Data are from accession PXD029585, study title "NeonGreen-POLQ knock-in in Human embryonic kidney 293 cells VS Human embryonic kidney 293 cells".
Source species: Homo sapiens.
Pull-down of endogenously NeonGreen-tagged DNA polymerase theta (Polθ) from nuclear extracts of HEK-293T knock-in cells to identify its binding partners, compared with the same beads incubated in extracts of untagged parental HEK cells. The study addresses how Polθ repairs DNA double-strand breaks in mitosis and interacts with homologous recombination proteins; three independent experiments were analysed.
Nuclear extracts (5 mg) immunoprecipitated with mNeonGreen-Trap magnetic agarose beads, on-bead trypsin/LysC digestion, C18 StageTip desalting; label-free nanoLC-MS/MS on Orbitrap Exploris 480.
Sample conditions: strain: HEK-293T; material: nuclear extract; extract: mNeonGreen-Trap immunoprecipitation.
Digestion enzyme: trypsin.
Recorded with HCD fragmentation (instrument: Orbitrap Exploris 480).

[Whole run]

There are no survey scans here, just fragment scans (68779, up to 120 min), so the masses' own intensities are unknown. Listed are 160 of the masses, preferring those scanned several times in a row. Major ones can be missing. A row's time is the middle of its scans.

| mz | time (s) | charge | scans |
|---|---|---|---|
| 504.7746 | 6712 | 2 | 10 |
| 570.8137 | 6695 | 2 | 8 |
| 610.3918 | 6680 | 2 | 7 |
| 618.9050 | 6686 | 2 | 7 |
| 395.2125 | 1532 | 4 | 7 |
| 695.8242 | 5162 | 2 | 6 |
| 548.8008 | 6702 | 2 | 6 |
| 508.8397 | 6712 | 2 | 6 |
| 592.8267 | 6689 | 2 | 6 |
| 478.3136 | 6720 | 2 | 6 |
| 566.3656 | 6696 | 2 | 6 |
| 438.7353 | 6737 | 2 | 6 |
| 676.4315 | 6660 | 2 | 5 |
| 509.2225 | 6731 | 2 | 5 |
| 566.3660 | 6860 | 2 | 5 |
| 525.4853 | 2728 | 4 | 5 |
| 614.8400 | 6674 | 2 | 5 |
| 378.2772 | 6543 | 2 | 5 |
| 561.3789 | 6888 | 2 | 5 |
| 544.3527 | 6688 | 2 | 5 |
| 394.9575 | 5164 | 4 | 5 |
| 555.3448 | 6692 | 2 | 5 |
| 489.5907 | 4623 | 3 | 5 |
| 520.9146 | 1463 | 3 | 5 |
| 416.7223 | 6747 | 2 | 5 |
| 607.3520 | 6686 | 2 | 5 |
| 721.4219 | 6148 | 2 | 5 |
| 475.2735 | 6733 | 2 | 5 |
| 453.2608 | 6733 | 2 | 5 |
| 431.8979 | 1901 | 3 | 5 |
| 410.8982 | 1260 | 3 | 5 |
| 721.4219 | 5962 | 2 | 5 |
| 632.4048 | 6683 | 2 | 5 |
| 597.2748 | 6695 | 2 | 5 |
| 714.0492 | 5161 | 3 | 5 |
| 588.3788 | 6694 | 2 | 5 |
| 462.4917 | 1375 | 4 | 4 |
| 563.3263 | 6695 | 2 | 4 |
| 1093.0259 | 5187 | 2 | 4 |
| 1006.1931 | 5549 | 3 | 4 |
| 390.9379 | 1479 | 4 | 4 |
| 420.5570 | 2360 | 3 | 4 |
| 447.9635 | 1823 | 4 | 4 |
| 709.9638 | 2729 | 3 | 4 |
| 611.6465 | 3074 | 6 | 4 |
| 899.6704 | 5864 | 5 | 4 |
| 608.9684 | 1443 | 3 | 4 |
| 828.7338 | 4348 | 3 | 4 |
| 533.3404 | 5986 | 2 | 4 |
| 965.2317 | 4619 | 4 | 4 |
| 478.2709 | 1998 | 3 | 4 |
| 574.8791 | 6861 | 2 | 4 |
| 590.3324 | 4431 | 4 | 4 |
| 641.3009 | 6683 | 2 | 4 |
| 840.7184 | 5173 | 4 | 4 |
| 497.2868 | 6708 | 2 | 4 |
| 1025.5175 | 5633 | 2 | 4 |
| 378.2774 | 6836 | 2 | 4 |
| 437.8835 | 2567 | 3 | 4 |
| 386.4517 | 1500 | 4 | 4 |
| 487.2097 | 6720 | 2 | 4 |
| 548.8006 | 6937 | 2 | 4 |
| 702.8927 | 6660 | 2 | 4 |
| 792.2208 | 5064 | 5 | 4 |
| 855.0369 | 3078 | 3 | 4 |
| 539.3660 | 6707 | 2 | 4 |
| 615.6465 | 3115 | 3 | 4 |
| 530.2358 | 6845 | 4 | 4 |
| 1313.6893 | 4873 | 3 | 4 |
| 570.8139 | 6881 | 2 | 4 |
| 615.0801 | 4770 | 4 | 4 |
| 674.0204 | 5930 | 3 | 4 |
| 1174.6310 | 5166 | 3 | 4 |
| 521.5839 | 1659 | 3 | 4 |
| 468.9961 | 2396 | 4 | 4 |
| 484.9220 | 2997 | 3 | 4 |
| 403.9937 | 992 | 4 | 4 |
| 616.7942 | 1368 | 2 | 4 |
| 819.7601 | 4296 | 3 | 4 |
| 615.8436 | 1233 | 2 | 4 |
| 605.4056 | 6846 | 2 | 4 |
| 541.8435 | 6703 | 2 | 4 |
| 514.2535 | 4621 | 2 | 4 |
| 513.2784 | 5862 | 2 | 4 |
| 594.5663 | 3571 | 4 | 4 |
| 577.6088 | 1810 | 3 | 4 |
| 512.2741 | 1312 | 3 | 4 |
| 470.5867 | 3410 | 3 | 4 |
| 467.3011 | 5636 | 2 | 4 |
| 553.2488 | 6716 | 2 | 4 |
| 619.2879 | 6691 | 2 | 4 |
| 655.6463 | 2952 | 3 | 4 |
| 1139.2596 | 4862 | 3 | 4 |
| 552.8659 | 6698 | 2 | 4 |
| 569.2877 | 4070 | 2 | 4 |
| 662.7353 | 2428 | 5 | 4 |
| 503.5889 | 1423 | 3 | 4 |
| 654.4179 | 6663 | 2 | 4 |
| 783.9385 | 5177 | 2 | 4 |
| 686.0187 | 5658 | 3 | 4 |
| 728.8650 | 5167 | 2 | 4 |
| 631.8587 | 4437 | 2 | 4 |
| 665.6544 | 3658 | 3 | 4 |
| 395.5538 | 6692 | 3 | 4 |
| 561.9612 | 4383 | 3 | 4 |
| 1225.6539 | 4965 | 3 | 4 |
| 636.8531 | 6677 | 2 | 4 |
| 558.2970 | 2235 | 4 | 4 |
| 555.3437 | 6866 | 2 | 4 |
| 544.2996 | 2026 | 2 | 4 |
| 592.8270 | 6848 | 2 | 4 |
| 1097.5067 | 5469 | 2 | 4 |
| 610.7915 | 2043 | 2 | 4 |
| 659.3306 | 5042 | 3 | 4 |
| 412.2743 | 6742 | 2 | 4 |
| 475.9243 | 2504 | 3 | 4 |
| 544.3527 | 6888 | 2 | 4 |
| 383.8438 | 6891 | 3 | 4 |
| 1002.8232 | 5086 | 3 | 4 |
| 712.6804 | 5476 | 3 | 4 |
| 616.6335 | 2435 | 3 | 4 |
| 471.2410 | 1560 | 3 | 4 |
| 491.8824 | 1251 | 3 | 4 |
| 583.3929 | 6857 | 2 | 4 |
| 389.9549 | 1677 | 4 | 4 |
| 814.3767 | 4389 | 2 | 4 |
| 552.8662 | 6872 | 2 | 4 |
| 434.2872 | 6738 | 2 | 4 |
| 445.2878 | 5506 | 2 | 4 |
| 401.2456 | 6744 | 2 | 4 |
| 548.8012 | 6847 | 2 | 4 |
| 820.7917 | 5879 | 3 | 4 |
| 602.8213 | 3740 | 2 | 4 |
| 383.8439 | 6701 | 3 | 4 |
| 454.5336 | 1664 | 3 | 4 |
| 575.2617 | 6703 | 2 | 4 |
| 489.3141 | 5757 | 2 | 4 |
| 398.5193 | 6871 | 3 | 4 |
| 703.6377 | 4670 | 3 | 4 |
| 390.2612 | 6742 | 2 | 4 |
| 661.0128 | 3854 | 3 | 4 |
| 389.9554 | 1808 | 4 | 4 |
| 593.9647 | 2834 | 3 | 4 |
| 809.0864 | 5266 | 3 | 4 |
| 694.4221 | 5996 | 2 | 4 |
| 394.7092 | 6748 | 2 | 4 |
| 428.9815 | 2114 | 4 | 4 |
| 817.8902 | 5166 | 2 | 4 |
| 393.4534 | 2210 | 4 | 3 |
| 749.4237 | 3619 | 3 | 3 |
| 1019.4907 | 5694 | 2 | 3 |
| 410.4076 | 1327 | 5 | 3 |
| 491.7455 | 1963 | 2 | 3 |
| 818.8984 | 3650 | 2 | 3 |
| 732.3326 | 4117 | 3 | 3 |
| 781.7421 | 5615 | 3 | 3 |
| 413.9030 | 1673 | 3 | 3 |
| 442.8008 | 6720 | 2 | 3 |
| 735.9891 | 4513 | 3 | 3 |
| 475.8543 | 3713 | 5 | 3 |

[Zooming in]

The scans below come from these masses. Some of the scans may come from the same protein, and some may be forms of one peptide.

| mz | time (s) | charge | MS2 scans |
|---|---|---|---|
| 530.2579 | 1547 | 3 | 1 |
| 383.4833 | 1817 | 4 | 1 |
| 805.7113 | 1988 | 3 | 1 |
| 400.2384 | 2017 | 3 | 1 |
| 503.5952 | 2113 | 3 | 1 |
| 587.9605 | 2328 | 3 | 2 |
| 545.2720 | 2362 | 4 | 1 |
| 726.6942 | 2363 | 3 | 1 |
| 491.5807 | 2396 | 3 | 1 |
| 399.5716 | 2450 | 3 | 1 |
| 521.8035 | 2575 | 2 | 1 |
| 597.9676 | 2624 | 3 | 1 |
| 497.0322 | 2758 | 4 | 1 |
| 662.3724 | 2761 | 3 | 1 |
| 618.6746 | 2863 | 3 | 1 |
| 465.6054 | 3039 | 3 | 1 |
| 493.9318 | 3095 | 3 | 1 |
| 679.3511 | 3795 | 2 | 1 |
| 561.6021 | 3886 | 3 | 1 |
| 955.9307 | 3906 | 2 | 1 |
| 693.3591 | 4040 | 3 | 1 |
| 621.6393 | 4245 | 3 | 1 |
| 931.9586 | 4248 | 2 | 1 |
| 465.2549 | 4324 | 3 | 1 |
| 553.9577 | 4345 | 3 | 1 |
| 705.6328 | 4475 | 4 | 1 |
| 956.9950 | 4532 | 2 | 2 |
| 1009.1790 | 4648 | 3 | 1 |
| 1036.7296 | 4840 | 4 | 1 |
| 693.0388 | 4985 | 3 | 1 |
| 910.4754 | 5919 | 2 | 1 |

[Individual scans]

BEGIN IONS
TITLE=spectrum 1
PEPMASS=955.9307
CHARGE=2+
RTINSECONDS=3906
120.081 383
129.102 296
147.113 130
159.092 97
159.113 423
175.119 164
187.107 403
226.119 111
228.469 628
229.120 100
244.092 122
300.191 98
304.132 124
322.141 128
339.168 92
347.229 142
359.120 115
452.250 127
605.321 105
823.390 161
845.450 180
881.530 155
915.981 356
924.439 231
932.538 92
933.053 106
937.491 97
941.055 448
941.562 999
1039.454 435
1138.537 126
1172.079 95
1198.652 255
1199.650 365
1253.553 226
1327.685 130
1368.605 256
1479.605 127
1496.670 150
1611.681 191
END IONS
Best match: SVLDQDDVDTSMEESLK
Chance of being right: 99%
Source protein: Nesprin-2 (SYNE2, Q8WXH0)
Ions assigned:
147.113: y1
347.229: y3
605.321: y5
823.390: y7
924.439: y8
1039.454: y9
1138.537: y10
1253.553: y11
1368.605: y12
1496.670: y13
1611.681: y14
187.107: b2
300.191: b3
129.102: y1-H2O
1479.605: y13-NH3
159.113: a2
359.120: int DQD

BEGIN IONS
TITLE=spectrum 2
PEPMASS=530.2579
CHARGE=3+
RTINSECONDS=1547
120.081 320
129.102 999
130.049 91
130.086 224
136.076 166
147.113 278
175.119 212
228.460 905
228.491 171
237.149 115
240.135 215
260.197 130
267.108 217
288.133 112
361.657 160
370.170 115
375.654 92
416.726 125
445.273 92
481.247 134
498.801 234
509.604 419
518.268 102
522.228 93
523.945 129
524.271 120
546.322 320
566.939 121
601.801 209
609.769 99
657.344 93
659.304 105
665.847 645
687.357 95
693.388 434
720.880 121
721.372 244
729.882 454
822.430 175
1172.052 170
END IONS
Best match: HEKENEEFTGQLK
Chance of being right: 99%
Source protein: Nesprin-2 (SYNE2, Q8WXH0)
Ions assigned:
147.113: y1
260.197: y2
445.273: y4
546.322: y5
693.388: y6
822.430: y7
267.108: b2
522.228: b8++
129.102: y1-H2O
130.086: y1-NH3
375.654: b6-NH3++
120.081: imm F

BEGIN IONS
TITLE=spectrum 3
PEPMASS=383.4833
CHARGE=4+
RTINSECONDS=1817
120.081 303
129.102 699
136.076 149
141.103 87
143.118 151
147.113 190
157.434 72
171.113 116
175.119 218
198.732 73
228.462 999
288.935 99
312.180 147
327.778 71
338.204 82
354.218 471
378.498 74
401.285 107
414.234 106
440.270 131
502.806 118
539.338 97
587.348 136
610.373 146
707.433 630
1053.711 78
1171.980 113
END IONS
Best match: IGLKDPTVPAVKHR
Chance of being right: 99%
Source protein: Nesprin-2 (SYNE2, Q8WXH0)
Ions assigned:
175.119: y1
312.180: y2
440.270: y3
539.338: y4
610.373: y5
707.433: y6
354.218: y6++
502.806: y9++
171.113: b2
143.118: a2
414.234: int GLKD

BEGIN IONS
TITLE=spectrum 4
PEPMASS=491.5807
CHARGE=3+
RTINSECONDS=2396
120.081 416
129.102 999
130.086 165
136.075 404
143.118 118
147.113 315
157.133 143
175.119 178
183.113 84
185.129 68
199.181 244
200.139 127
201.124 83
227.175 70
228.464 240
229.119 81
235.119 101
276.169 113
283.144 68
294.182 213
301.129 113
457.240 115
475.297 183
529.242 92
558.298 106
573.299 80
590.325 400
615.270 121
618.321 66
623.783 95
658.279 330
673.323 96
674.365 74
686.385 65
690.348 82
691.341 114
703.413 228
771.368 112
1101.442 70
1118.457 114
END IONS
Best match: LLKDSENDTYFK
Chance of being right: 99%
Source protein: Nesprin-2 (SYNE2, Q8WXH0)
Ions assigned:
147.113: y1
294.182: y2
457.240: y3
558.298: y4
673.323: y5
1118.457: y9
623.783: y10++
227.175: b2
686.385: b6
129.102: y1-H2O
130.086: y1-NH3
1101.442: y9-NH3
615.270: y10-NH3++
199.181: a2
120.081: imm F
136.075: imm Y
Probable second peptide in the scan: HYEVEILDAKTR, charge 3, m/z 491.93; its peaks: y1 175.119, y2 276.169, b2 301.129, y4 475.297, b4 529.242, y5 590.325, b5 658.279, y6 703.413, b6 771.368

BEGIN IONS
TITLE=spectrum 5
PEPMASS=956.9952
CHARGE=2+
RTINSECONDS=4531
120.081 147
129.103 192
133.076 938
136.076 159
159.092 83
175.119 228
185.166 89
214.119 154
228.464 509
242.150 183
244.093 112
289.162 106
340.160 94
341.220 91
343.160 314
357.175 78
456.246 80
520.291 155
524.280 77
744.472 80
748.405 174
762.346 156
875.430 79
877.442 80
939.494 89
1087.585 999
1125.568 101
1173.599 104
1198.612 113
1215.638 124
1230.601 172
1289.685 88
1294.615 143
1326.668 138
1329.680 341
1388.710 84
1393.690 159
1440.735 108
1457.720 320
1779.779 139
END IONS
Best match: VNELQNQPLELDTMLR
Chance of being right: 99%
Source protein: Nesprin-2 (SYNE2, Q8WXH0)
Ions assigned:
175.119: y1
520.291: y4
748.405: y6
877.442: y7
1087.585: y9
1215.638: y10
1329.680: y11
1457.720: y12
214.119: b2
343.160: b3
456.246: b4
1393.690: b12
1198.612: y10-NH3
1440.735: y12-NH3
242.150: int LQ
244.093: int NE
340.160: int NQP
357.175: int NEL

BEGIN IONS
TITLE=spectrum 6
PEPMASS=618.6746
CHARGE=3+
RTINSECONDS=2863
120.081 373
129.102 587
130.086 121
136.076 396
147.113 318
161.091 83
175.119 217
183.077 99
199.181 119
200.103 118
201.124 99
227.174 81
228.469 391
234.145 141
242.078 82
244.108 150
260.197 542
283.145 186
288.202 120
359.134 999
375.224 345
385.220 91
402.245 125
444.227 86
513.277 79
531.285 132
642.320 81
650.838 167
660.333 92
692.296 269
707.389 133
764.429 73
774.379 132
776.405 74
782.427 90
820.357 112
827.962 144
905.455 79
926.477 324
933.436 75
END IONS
Best match: AQQLLGQRESPGELISK
Chance of being right: 90%
Source protein: Nesprin-2 (SYNE2, Q8WXH0)
Ions assigned:
147.113: y1
234.145: y2
707.389: y13++
827.962: y15++
200.103: b2
129.102: y1-H2O
130.086: y1-NH3
183.077: b2-NH3

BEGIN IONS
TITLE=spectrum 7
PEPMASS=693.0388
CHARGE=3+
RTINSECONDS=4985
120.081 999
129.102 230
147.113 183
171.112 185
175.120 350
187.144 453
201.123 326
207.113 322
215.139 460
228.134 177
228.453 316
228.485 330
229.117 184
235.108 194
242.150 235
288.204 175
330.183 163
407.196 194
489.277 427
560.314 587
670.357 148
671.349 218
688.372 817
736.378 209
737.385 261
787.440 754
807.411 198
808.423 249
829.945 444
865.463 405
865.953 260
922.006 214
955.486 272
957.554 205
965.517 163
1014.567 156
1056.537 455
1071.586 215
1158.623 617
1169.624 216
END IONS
Best match: FSLASVLRPLQEESIMEK
Chance of being right: 90%
Source protein: Nesprin-2 (SYNE2, Q8WXH0)
Ions assigned:
147.113: y1
407.196: y3
829.945: y14++
865.463: y15++
922.006: y16++
965.517: y17++
235.108: b2
129.102: y1-H2O
671.349: y11-H2O++
330.183: b3-H2O
207.113: a2
120.081: imm F

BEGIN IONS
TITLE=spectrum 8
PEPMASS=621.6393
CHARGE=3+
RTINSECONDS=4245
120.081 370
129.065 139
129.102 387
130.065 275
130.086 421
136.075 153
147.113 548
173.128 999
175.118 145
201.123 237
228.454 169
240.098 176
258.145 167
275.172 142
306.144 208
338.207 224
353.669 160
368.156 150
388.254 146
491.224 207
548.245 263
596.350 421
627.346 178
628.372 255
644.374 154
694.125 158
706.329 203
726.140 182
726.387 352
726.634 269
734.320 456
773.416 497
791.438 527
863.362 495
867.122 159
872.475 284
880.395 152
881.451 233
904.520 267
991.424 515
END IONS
Best match: (-17.03)-QLEHGWEQVEQQIQK
Chance of being right: 99%
Source protein: Nesprin-2 (SYNE2, Q8WXH0)
Ions assigned:
147.113: y1
275.172: y2
388.254: y3
644.374: y5
773.416: y6
872.475: y7
491.224: b4
548.245: b5
734.320: b6
863.362: b7
991.424: b8
129.102: y1-H2O
130.086: y1-NH3
258.145: y2-NH3
627.346: y5-NH3
706.329: a6

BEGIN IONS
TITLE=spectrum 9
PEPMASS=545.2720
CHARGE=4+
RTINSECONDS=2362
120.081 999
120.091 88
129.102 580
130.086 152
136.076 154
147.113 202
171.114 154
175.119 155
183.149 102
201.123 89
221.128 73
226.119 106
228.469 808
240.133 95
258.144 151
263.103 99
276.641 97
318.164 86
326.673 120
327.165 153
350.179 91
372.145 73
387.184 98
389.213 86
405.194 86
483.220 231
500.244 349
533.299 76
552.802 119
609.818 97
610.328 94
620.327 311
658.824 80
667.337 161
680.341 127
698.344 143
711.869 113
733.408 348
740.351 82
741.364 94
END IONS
Best match: KQDQPTFDNSGNILSKEEK
Chance of being right: 99%
Source protein: Nesprin-2 (SYNE2, Q8WXH0)
Ions assigned:
147.113: y1
405.194: y3
533.299: y4
620.327: y5
733.408: y6
552.802: y10++
609.818: y11++
667.337: y12++
500.244: b4
698.344: b6
129.102: y1-H2O
130.086: y1-NH3
258.144: y2-H2O
387.184: y3-H2O
658.824: y12-NH3++
240.133: b2-NH3
120.081: b2-H2O++
483.220: b4-NH3
680.341: b6-H2O
201.123: int LS
226.119: int QP
263.103: int FD
327.165: int QPT

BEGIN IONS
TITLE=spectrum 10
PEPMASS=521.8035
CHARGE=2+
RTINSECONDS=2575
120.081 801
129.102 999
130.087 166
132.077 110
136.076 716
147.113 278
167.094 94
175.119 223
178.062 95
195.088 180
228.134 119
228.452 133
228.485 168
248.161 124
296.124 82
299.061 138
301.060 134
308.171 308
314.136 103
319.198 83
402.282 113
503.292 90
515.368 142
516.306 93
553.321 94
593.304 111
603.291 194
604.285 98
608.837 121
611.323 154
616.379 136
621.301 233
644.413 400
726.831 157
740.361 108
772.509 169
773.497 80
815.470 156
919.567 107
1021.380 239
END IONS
Best match: LNAQILSQR
Chance of being right: 90%
Source protein: Nesprin-2 (SYNE2, Q8WXH0)
Ions assigned:
175.119: y1
503.292: y4
616.379: y5
815.470: y7
228.134: b2
Probable second peptide in the scan: LGHPDTLNQGEFKELVRK, charge 4, m/z 521.03; its peaks: y1 147.113, b3 308.171, y3 402.282, y4 515.368, b6 621.301, y5 644.413, y6 772.509, y7 919.567

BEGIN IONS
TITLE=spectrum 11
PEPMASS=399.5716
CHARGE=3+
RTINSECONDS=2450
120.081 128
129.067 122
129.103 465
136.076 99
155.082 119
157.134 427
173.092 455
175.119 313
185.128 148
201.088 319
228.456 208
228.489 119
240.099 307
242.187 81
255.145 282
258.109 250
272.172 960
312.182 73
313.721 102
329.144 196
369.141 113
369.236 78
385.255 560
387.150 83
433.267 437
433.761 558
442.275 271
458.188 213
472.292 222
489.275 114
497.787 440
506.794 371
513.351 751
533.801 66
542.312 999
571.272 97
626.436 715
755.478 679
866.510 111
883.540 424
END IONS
Best match: IAEQELKIPR
Chance of being right: 99%
Source protein: Nesprin-2 (SYNE2, Q8WXH0)
Ions assigned:
175.119: y1
272.172: y2
385.255: y3
513.351: y4
626.436: y5
313.721: y5++
755.478: y6
883.540: y7
442.275: y7++
506.794: y8++
542.312: y9++
185.128: b2
571.272: b5
255.145: y2-NH3
369.236: y6-H2O++
866.510: y7-NH3
433.267: y7-H2O++
433.761: y7-NH3++
497.787: y8-H2O++
533.801: y9-NH3++
157.134: a2
173.092: int AE-CO
201.088: int AE
240.099: int EQ-H2O
242.187: int LK
258.109: int EQ
329.144: int AEQ
369.141: int EQE-H2O
387.150: int EQE
458.188: int AEQE

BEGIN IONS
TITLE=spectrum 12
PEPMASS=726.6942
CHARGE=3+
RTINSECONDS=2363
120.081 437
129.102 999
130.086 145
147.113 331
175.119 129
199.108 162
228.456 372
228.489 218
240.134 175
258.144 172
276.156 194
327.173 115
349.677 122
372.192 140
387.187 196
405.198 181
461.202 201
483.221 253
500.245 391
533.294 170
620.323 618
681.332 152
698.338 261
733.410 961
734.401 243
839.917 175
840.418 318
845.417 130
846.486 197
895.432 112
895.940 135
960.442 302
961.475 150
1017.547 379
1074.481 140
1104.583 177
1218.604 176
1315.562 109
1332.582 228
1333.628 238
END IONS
Same neutral mass as scan 9, in a different charge state and at about the same time. Recurring here: scan 9's b4, b6, y1, y3, y4, y5 and y6.
Best match: KQDQPTFDNSGNILSKEEK
Chance of being right: 99%
Source protein: Nesprin-2 (SYNE2, Q8WXH0)
Ions assigned:
147.113: y1
276.156: y2
405.198: y3
533.294: y4
620.323: y5
733.410: y6
846.486: y7
1017.547: y9
1104.583: y10
839.917: y15++
961.475: y17++
372.192: b3
500.245: b4
698.338: b6
349.677: b6++
845.417: b7
960.442: b8
1074.481: b9
1332.582: b12
129.102: y1-H2O
130.086: y1-NH3
258.144: y2-H2O
387.187: y3-H2O
895.432: y16-NH3++
240.134: b2-NH3
120.081: b2-H2O++
483.221: b4-NH3
681.332: b6-NH3
1315.562: b12-NH3
199.108: int PT
461.202: int PTFD
840.418: y15++ M+1
895.940: y16-NH3++ M+1

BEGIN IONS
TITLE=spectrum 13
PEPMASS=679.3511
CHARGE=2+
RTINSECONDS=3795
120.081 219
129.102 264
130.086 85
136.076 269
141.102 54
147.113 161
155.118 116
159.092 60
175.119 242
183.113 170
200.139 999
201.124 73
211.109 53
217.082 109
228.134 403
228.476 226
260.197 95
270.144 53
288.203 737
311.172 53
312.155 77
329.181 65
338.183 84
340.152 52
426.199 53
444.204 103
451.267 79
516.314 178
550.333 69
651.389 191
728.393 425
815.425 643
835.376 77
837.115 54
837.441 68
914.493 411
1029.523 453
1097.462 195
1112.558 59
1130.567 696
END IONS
Best match: NLTDVSPDLDIR
Chance of being right: 99%
Source protein: Nesprin-2 (SYNE2, Q8WXH0)
Ions assigned:
175.119: y1
288.203: y2
516.314: y4
728.393: y6
815.425: y7
914.493: y8
1029.523: y9
1130.567: y10
228.134: b2
329.181: b3
444.204: b4
1112.558: y10-H2O
211.109: b2-NH3
311.172: b3-H2O
312.155: b3-NH3
426.199: b4-H2O
200.139: a2
217.082: int TD

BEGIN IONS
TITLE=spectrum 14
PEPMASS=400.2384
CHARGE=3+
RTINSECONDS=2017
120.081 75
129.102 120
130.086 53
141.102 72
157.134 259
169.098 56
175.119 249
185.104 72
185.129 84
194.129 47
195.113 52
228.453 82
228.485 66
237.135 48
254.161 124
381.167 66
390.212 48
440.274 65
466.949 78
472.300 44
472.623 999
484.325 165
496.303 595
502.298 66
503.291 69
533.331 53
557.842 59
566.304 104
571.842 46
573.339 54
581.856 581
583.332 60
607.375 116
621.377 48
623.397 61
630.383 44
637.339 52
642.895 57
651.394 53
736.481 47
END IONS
Best match: RLNAQILSQR
Chance of being right: 90%
Source protein: Nesprin-2 (SYNE2, Q8WXH0)
Ions assigned:
175.119: y1
390.212: y3
503.291: y4
583.332: b5
566.304: b5-NH3

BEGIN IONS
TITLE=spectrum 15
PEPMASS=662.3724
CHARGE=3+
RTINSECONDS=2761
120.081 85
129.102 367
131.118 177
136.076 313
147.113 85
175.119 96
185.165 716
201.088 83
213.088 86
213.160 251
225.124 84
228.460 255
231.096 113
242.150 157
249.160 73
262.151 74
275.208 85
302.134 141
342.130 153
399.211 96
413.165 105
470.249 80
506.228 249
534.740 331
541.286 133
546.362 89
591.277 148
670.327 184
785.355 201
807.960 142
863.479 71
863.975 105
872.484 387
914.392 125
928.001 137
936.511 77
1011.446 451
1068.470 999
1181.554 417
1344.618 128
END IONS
Best match: LQELENRLSLQDGTLKK
Chance of being right: 90%
Source protein: Nesprin-2 (SYNE2, Q8WXH0)
Ions assigned:
147.113: y1
275.208: y2
546.362: y5
807.960: y14++
872.484: y15++
936.511: y16++
242.150: b2
129.102: y1-H2O
863.479: y15-H2O++
863.975: y15-NH3++
928.001: y16-NH3++
225.124: b2-NH3
Probable second peptide in the scan: IVETEAYLGPEDEAAHSR, charge 3, m/z 662.99; its peaks: y1 175.119, b2 213.160, y2 262.151, y3 399.211, y4 470.249, y5 541.286, y6 670.327, y7 785.355, y8 914.392, y9 1011.446, y10 1068.470, y11 1181.554, y12 1344.618

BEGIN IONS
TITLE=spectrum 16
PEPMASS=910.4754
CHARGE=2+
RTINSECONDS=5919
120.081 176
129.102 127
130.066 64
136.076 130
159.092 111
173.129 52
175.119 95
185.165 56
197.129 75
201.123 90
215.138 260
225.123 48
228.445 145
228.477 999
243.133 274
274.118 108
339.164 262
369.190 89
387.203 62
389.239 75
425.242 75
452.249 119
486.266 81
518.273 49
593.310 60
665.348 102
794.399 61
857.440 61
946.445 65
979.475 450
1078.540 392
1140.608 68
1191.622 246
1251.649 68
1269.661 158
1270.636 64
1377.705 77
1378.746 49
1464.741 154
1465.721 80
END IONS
Best match: ELISWLVGQEFELEK
Chance of being right: 99%
Source protein: Nesprin-2 (SYNE2, Q8WXH0)
Ions assigned:
389.239: y3
518.273: y4
665.348: y5
794.399: y6
979.475: y8
1078.540: y9
1191.622: y10
1377.705: y11
1464.741: y12
243.133: b2
129.102: y1-H2O
225.123: b2-H2O
425.242: b4-H2O
215.138: a2
173.129: int IS-CO
201.123: int IS
274.118: int SW
369.190: int ISW-H2O
387.203: int ISW
120.081: imm F
159.092: imm W

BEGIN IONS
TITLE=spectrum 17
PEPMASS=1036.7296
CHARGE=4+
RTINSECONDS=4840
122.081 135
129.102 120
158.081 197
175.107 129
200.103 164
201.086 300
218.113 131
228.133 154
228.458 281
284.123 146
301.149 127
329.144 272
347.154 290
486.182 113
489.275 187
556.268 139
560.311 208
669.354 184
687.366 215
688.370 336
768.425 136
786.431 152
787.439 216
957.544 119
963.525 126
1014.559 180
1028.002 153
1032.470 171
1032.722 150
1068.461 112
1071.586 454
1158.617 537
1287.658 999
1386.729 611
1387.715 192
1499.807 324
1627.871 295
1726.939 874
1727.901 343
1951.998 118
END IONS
Best match: unassigned

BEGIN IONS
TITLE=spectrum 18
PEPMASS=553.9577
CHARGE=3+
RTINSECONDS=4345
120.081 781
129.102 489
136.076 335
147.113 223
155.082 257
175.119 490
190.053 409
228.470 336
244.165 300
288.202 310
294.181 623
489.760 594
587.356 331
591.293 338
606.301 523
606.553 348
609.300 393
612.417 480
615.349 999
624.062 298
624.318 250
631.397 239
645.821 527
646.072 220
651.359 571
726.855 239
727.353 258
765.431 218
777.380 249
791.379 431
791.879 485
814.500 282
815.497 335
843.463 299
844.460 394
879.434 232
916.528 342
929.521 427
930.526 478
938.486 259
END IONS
Best match: HTSPSVISDLFTDIK
Chance of being right: 60%
Source protein: Nesprin-2 (SYNE2, Q8WXH0), if the peptide is right
Ions assigned:
147.113: y1
938.486: y8
609.300: b6
129.102: y1-H2O
606.301: y5-NH3
591.293: b6-H2O
120.081: imm F

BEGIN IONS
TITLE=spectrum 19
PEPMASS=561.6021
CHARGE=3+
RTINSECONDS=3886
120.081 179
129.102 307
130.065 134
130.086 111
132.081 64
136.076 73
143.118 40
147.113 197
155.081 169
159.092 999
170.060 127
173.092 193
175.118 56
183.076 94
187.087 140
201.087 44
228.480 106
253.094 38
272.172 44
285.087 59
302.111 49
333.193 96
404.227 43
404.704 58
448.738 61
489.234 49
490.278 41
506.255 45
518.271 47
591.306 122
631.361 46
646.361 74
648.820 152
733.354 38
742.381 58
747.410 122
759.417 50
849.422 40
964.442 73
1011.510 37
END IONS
Best match: EAWDGLDHQINAWK
Chance of being right: 99%
Source protein: Nesprin-2 (SYNE2, Q8WXH0)
Ions assigned:
147.113: y1
333.193: y2
404.227: y3
518.271: y4
631.361: y5
759.417: y6
448.738: y7++
1011.510: y8
506.255: y8++
591.306: y10++
648.820: y11++
201.087: b2
129.102: y1-H2O
130.086: y1-NH3
742.381: y6-NH3
733.354: y12-NH3++
183.076: b2-H2O
173.092: a2
253.094: int DH
302.111: int WD
159.092: imm W

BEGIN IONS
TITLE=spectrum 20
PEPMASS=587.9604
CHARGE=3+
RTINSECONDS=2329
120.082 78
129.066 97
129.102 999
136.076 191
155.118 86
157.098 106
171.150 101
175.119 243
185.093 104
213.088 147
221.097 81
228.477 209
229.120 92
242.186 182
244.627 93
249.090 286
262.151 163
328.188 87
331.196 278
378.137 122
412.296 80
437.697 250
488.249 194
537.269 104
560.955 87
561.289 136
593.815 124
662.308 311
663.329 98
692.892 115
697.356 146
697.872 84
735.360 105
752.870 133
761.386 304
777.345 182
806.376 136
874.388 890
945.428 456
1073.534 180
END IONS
Best match: M(+15.99)TEVVLKAPDSSPESR
Chance of being right: 99%
Source protein: Nesprin-2 (SYNE2, Q8WXH0)
Ions assigned:
175.119: y1
262.151: y2
488.249: y4
244.627: y4++
662.308: y6
777.345: y7
874.388: y8
437.697: y8++
945.428: y9
1073.534: y10
537.269: y10++
593.815: y11++
249.090: b2
378.137: b3
185.093: b2-CH4SO
221.097: a2
213.088: int PD
229.120: int EV
242.186: int LK
328.188: int EVV
412.296: int VLKA

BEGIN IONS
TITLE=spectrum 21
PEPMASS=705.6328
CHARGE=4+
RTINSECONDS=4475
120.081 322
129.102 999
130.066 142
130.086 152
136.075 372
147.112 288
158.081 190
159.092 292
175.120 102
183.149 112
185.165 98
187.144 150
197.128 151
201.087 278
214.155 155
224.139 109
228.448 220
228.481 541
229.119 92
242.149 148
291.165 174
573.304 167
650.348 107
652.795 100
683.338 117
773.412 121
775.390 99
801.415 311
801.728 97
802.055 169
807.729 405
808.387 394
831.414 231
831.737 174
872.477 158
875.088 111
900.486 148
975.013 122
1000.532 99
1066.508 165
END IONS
Relative to scan 8, this peptide measures about 956.61 Da heavier. Shared peaks include scan 8's y1, y6 and y7.
Best match: KLLESQIKQLEHGWEQVEQQIQK
Chance of being right: 60%
Source protein: Nesprin-2 (SYNE2, Q8WXH0), if the peptide is right
Ions assigned:
147.112: y1
773.412: y6
872.477: y7
1000.532: y8
129.102: y1-H2O
130.086: y1-NH3
159.092: imm W

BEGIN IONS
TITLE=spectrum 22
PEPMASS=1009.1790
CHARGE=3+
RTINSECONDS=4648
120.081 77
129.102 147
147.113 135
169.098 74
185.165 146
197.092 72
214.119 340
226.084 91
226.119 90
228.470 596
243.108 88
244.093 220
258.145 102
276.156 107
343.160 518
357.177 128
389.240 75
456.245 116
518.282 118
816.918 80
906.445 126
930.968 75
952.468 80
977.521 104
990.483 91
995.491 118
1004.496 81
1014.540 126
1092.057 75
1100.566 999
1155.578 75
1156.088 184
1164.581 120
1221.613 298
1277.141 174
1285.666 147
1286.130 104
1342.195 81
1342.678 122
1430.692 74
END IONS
Relative to scan 5, the neutral mass is about 1112.54 Da heavier. Shared peaks include that scan's b2, b3 and b4.
Best match: VNELQNQPLELDTMLRNEQLEEIEK
Chance of being right: 99%
Source protein: Nesprin-2 (SYNE2, Q8WXH0)
Ions assigned:
147.113: y1
276.156: y2
389.240: y3
518.282: y4
816.918: y13++
930.968: y15++
995.491: y16++
1100.566: y18++
1164.581: y19++
1221.613: y20++
1342.195: y22++
214.119: b2
343.160: b3
456.245: b4
129.102: y1-H2O
258.145: y2-H2O
1092.057: y18-NH3++
1155.578: y19-H2O++
1156.088: y19-NH3++
1277.141: y21-NH3++
197.092: b2-NH3
906.445: b8-NH3
226.084: int NE-H2O
226.119: int QP
243.108: int QN
244.093: int NE
357.177: int NEL

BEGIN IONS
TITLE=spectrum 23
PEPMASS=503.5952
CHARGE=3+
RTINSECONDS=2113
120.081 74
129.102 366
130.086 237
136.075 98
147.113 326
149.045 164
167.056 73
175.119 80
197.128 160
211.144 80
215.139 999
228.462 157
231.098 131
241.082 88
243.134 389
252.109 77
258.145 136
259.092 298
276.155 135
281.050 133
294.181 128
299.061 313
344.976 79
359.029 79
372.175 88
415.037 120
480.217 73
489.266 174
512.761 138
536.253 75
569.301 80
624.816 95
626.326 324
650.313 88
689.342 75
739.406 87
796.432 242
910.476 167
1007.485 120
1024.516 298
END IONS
Best match: IEEINNGLHNVEK
Chance of being right: 99%
Source protein: Nesprin-2 (SYNE2, Q8WXH0)
Ions assigned:
147.113: y1
276.155: y2
489.266: y4
626.326: y5
739.406: y6
796.432: y7
910.476: y8
1024.516: y9
512.761: y9++
569.301: y10++
243.134: b2
372.175: b3
129.102: y1-H2O
130.086: y1-NH3
258.145: y2-H2O
1007.485: y9-NH3
624.816: y11-H2O++
689.342: y12-H2O++
215.139: a2
231.098: int EE-CO
241.082: int EE-H2O
252.109: int HN
259.092: int EE
480.217: int HNVE

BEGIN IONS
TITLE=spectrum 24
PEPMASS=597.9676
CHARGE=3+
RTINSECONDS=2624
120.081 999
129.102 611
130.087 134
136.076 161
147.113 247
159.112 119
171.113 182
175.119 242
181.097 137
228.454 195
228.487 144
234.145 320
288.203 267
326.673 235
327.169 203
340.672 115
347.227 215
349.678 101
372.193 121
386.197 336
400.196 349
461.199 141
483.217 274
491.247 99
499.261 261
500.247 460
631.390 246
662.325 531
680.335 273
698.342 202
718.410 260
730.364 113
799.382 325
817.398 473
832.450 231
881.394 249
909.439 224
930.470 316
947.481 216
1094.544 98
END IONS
Against scan 9, the neutral mass is about 386.18 Da lighter. Shared peaks include scan 9's b4, b6 and y1. Moved by the same mass: scan 9's y5 to 234.145 (y2 here), y6 to 347.227 (y3 here).
Best match: KQDQPTFDNSGNILSK
Chance of being right: 99%
Source protein: Nesprin-2 (SYNE2, Q8WXH0)
Ions assigned:
147.113: y1
234.145: y2
347.227: y3
718.410: y7
832.450: y8
947.481: y9
1094.544: y10
372.193: b3
500.247: b4
698.342: b6
349.678: b6++
129.102: y1-H2O
130.087: y1-NH3
120.081: b2-H2O++
483.217: b4-NH3
680.335: b6-H2O
340.672: b6-H2O++
327.169: int QPT

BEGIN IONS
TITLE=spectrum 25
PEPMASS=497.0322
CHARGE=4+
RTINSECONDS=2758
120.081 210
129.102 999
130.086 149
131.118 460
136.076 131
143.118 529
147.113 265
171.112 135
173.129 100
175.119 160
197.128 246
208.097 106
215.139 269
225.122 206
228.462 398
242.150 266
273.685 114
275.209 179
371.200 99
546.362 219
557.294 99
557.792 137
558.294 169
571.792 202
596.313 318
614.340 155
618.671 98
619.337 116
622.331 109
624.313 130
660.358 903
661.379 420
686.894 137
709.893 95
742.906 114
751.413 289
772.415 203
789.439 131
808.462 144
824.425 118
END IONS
The same neutral mass as scan 15, at another charge and at about the same time. The peaks in common include that scan's b2, y1, y2 and y5.
Best match: LQELENRLSLQDGTLKK
Chance of being right: 99%
Source protein: Nesprin-2 (SYNE2, Q8WXH0)
Ions assigned:
147.113: y1
275.209: y2
546.362: y5
273.685: y5++
661.379: y6
789.439: y7
686.894: y12++
751.413: y13++
242.150: b2
129.102: y1-H2O
130.086: y1-NH3
772.415: y7-NH3
742.906: y13-NH3++
225.122: b2-NH3

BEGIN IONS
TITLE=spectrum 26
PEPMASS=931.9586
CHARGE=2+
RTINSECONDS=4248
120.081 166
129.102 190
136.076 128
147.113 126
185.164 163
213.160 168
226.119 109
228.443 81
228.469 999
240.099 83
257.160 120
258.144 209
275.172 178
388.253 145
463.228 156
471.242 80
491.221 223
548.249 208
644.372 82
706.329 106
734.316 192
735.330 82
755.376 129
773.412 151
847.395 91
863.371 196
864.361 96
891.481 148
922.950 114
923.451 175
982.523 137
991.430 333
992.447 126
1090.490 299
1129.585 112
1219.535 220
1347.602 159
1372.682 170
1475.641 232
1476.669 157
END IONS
The same neutral mass as scan 8, at another charge and at about the same time. The peaks in common include that scan's b6, b7, b8, y1, y2, y3, y5 and y6.
Best match: (-17.03)-QLEHGWEQVEQQIQK
Chance of being right: 99%
Source protein: Nesprin-2 (SYNE2, Q8WXH0)
Ions assigned:
147.113: y1
275.172: y2
388.253: y3
644.372: y5
773.412: y6
1129.585: y9
1372.682: y11
755.376: y12++
491.221: b4
548.249: b5
734.316: b6
863.371: b7
991.430: b8
1090.490: b9
1219.535: b10
1347.602: b11
1475.641: b12
129.102: y1-H2O
257.160: y2-H2O
258.144: y2-NH3
982.523: y8-H2O
463.228: a4
706.329: a6
922.950: prec-H2O++
923.451: prec-NH3++

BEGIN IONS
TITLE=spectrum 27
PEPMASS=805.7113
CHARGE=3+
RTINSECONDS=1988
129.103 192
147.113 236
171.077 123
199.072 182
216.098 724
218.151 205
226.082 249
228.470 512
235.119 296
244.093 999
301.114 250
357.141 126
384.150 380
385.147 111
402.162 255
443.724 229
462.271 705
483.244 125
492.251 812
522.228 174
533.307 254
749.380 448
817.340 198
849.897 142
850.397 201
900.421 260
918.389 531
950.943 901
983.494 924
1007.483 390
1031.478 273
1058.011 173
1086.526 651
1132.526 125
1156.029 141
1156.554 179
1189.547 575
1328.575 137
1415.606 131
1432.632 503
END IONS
Best match: NEGTITTSENRGGDPHSEAPFAK
Chance of being right: 99%
Source protein: Nesprin-2 (SYNE2, Q8WXH0)
Ions assigned:
147.113: y1
218.151: y2
462.271: y4
533.307: y5
749.380: y7
443.724: y8++
983.494: y9
492.251: y9++
849.897: y16++
900.421: y17++
950.943: y18++
1007.483: y19++
1058.011: y20++
1086.526: y21++
244.093: b2
301.114: b3
402.162: b4
1432.632: b14
129.103: y1-H2O
483.244: y9-H2O++
226.082: b2-H2O
384.150: b4-H2O
1415.606: b14-NH3
216.098: a2
235.119: int PH
522.228: int PHSEA
850.397: y16++ M+1

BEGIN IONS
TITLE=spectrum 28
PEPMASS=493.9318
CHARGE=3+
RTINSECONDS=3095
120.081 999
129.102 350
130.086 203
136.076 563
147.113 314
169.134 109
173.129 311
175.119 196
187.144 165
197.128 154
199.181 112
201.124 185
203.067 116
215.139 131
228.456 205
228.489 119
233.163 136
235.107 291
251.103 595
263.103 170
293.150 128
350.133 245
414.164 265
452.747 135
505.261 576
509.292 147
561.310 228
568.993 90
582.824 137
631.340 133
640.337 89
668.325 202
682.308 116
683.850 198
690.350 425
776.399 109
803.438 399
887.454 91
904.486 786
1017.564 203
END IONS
Best match: LSDFLTLEGRNSK
Chance of being right: 99%
Source protein: Nesprin-2 (SYNE2, Q8WXH0)
Ions assigned:
147.113: y1
561.310: y5
690.350: y6
803.438: y7
904.486: y8
452.747: y8++
1017.564: y9
509.292: y9++
582.824: y10++
640.337: y11++
683.850: y12++
201.124: b2
129.102: y1-H2O
130.086: y1-NH3
887.454: y8-NH3
173.129: a2
187.144: int LT-CO
197.128: int LT-H2O
203.067: int SD
215.139: int LT
235.107: int DF-CO
263.103: int DF
350.133: int SDF
120.081: imm F

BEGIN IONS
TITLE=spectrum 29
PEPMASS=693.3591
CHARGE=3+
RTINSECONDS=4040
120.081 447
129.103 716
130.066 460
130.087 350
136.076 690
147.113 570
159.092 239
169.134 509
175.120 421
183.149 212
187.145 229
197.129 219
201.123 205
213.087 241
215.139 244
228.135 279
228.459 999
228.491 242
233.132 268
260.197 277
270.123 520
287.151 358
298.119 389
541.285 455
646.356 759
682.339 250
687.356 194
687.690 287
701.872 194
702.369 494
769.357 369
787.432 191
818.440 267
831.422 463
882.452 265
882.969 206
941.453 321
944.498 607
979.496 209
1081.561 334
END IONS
Best match: QWETLEPLHLEAENQIK
Chance of being right: 99%
Source protein: Nesprin-2 (SYNE2, Q8WXH0)
Ions assigned:
147.113: y1
260.197: y2
702.369: y6
831.422: y7
944.498: y8
1081.561: y9
541.285: y9++
646.356: y11++
882.452: y15++
129.103: y1-H2O
130.087: y1-NH3
701.872: y12-H2O++
298.119: b2-NH3
769.357: b6-H2O
979.496: b8-H2O
287.151: a2
687.356: prec-H2O+++
687.690: prec-NH3+++
187.145: int TL-CO
197.129: int TL-H2O
215.139: int TL
159.092: imm W

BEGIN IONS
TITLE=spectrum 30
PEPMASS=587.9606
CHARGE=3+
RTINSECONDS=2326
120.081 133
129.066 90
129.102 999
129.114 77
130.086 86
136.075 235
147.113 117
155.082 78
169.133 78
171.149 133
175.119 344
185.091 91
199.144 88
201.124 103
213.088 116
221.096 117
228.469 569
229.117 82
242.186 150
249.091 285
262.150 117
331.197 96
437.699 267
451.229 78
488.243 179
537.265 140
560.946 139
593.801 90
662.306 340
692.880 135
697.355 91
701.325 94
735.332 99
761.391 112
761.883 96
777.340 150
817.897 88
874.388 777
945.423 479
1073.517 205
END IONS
The same precursor as scan 20 and at about the same time. Shared peaks include that scan's y6, y7, y8, y8++, y9, y10, y10++ and y11++.
Best match: M(+15.99)TEVVLKAPDSSPESR
Chance of being right: 99%
Source protein: Nesprin-2 (SYNE2, Q8WXH0)
Ions assigned:
175.119: y1
262.150: y2
488.243: y4
662.306: y6
777.340: y7
874.388: y8
437.699: y8++
945.423: y9
1073.517: y10
537.265: y10++
593.801: y11++
692.880: y13++
249.091: b2
185.091: b2-CH4SO
221.096: a2
171.149: int VV-CO
199.144: int VV
201.124: int EV-CO
213.088: int PD
229.117: int EV
242.186: int LK
129.114: imm R

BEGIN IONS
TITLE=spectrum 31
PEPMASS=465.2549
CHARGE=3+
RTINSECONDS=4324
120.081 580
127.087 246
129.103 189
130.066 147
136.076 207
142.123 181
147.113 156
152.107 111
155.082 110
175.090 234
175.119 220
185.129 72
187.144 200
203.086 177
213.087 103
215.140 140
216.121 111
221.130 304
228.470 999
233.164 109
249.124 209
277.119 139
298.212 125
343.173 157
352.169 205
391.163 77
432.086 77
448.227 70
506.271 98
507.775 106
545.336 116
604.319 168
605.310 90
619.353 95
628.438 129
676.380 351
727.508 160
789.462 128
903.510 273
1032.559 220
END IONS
Best match: LTFENIMEKLR
Chance of being right: 99%
Source protein: Nesprin-2 (SYNE2, Q8WXH0)
Ions assigned:
175.119: y1
545.336: y4
676.380: y5
789.462: y6
903.510: y7
1032.559: y8
215.140: b2
507.775: y8-H2O++
187.144: a2
391.163: int FEN
120.081: imm F

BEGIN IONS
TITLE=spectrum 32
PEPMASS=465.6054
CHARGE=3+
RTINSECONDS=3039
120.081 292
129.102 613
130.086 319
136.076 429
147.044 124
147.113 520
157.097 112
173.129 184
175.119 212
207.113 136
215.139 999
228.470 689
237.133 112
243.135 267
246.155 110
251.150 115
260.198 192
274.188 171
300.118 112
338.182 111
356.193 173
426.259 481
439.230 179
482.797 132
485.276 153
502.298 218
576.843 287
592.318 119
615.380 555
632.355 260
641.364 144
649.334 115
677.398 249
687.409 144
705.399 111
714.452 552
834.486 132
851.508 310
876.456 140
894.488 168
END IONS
Best match: LETSLHVLNQIK
Chance of being right: 99%
Source protein: Nesprin-2 (SYNE2, Q8WXH0)
Ions assigned:
147.113: y1
260.198: y2
502.298: y4
615.380: y5
714.452: y6
851.508: y7
426.259: y7++
482.797: y8++
576.843: y10++
641.364: y11++
243.135: b2
129.102: y1-H2O
130.086: y1-NH3
485.276: y4-NH3
834.486: y7-NH3
632.355: y11-H2O++
215.139: a2
237.133: int HV
251.150: int LH
338.182: int SLH
356.193: int LNQ
439.230: int TSLH

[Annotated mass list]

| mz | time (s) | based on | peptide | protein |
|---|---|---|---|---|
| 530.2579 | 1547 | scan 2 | HEKENEEFTGQLK | SYNE2 |
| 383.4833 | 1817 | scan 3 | IGLKDPTVPAVKHR | SYNE2 |
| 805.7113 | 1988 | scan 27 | NEGTITTSENRGGDPHSEAPFAK | SYNE2 |
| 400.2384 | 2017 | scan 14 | RLNAQILSQR | SYNE2 |
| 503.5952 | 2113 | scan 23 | IEEINNGLHNVEK | SYNE2 |
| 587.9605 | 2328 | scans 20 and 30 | M(+15.99)TEVVLKAPDSSPESR | SYNE2 |
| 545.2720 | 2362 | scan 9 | KQDQPTFDNSGNILSKEEK | SYNE2 |
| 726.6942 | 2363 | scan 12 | KQDQPTFDNSGNILSKEEK | SYNE2 |
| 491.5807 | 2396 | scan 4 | LLKDSENDTYFK | SYNE2 |
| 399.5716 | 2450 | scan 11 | IAEQELKIPR | SYNE2 |
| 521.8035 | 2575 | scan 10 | LNAQILSQR | SYNE2 |
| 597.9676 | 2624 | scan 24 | KQDQPTFDNSGNILSK | SYNE2 |
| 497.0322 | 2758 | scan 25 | LQELENRLSLQDGTLKK | SYNE2 |
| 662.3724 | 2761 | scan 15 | LQELENRLSLQDGTLKK | SYNE2 |
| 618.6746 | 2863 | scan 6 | AQQLLGQRESPGELISK | SYNE2 |
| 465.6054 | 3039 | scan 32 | LETSLHVLNQIK | SYNE2 |
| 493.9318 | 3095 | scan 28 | LSDFLTLEGRNSK | SYNE2 |
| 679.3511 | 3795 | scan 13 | NLTDVSPDLDIR | SYNE2 |
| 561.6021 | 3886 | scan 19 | EAWDGLDHQINAWK | SYNE2 |
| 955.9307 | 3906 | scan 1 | SVLDQDDVDTSMEESLK | SYNE2 |
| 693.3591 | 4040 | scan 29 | QWETLEPLHLEAENQIK | SYNE2 |
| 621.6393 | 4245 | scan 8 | (-17.03)-QLEHGWEQVEQQIQK | SYNE2 |
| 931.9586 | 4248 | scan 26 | (-17.03)-QLEHGWEQVEQQIQK | SYNE2 |
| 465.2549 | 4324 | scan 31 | LTFENIMEKLR | SYNE2 |
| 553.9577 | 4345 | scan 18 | HTSPSVISDLFTDIK (uncertain) | SYNE2, if the peptide is right |
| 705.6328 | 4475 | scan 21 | KLLESQIKQLEHGWEQVEQQIQK (uncertain) | SYNE2, if the peptide is right |
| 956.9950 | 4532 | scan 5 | VNELQNQPLELDTMLR | SYNE2 |
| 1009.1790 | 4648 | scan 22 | VNELQNQPLELDTMLRNEQLEEIEK | SYNE2 |
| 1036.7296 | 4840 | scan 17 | unassigned | - |
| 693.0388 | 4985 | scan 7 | FSLASVLRPLQEESIMEK | SYNE2 |
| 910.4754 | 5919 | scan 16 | ELISWLVGQEFELEK | SYNE2 |

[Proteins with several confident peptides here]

- Scans 1, 2, 3, 4, 5, 6, 7, 8, 9, 10, 11, 12, 13, 14, 15, 16, 19, 20, 22, 23, 24, 25, 26, 27, 28, 29, 30, 31 and 32: 25 peptides of Nesprin-2 (SYNE2, Q8WXH0). These scans cover residues 248-257, 316-327, 368-381, 677-695, 722-734, 755-771, 836-847, 864-880, 1050-1072, 1089-1106, 1453-1466, 1878-1890, 1912-1926, 2292-2308, 2436-2460, 2602-2616, 2712-2728, 3065-3090, 3158-3169, 3633-3643 and 3692-3704 of its 6885 residues. Scans 18 and 21 may belong here too.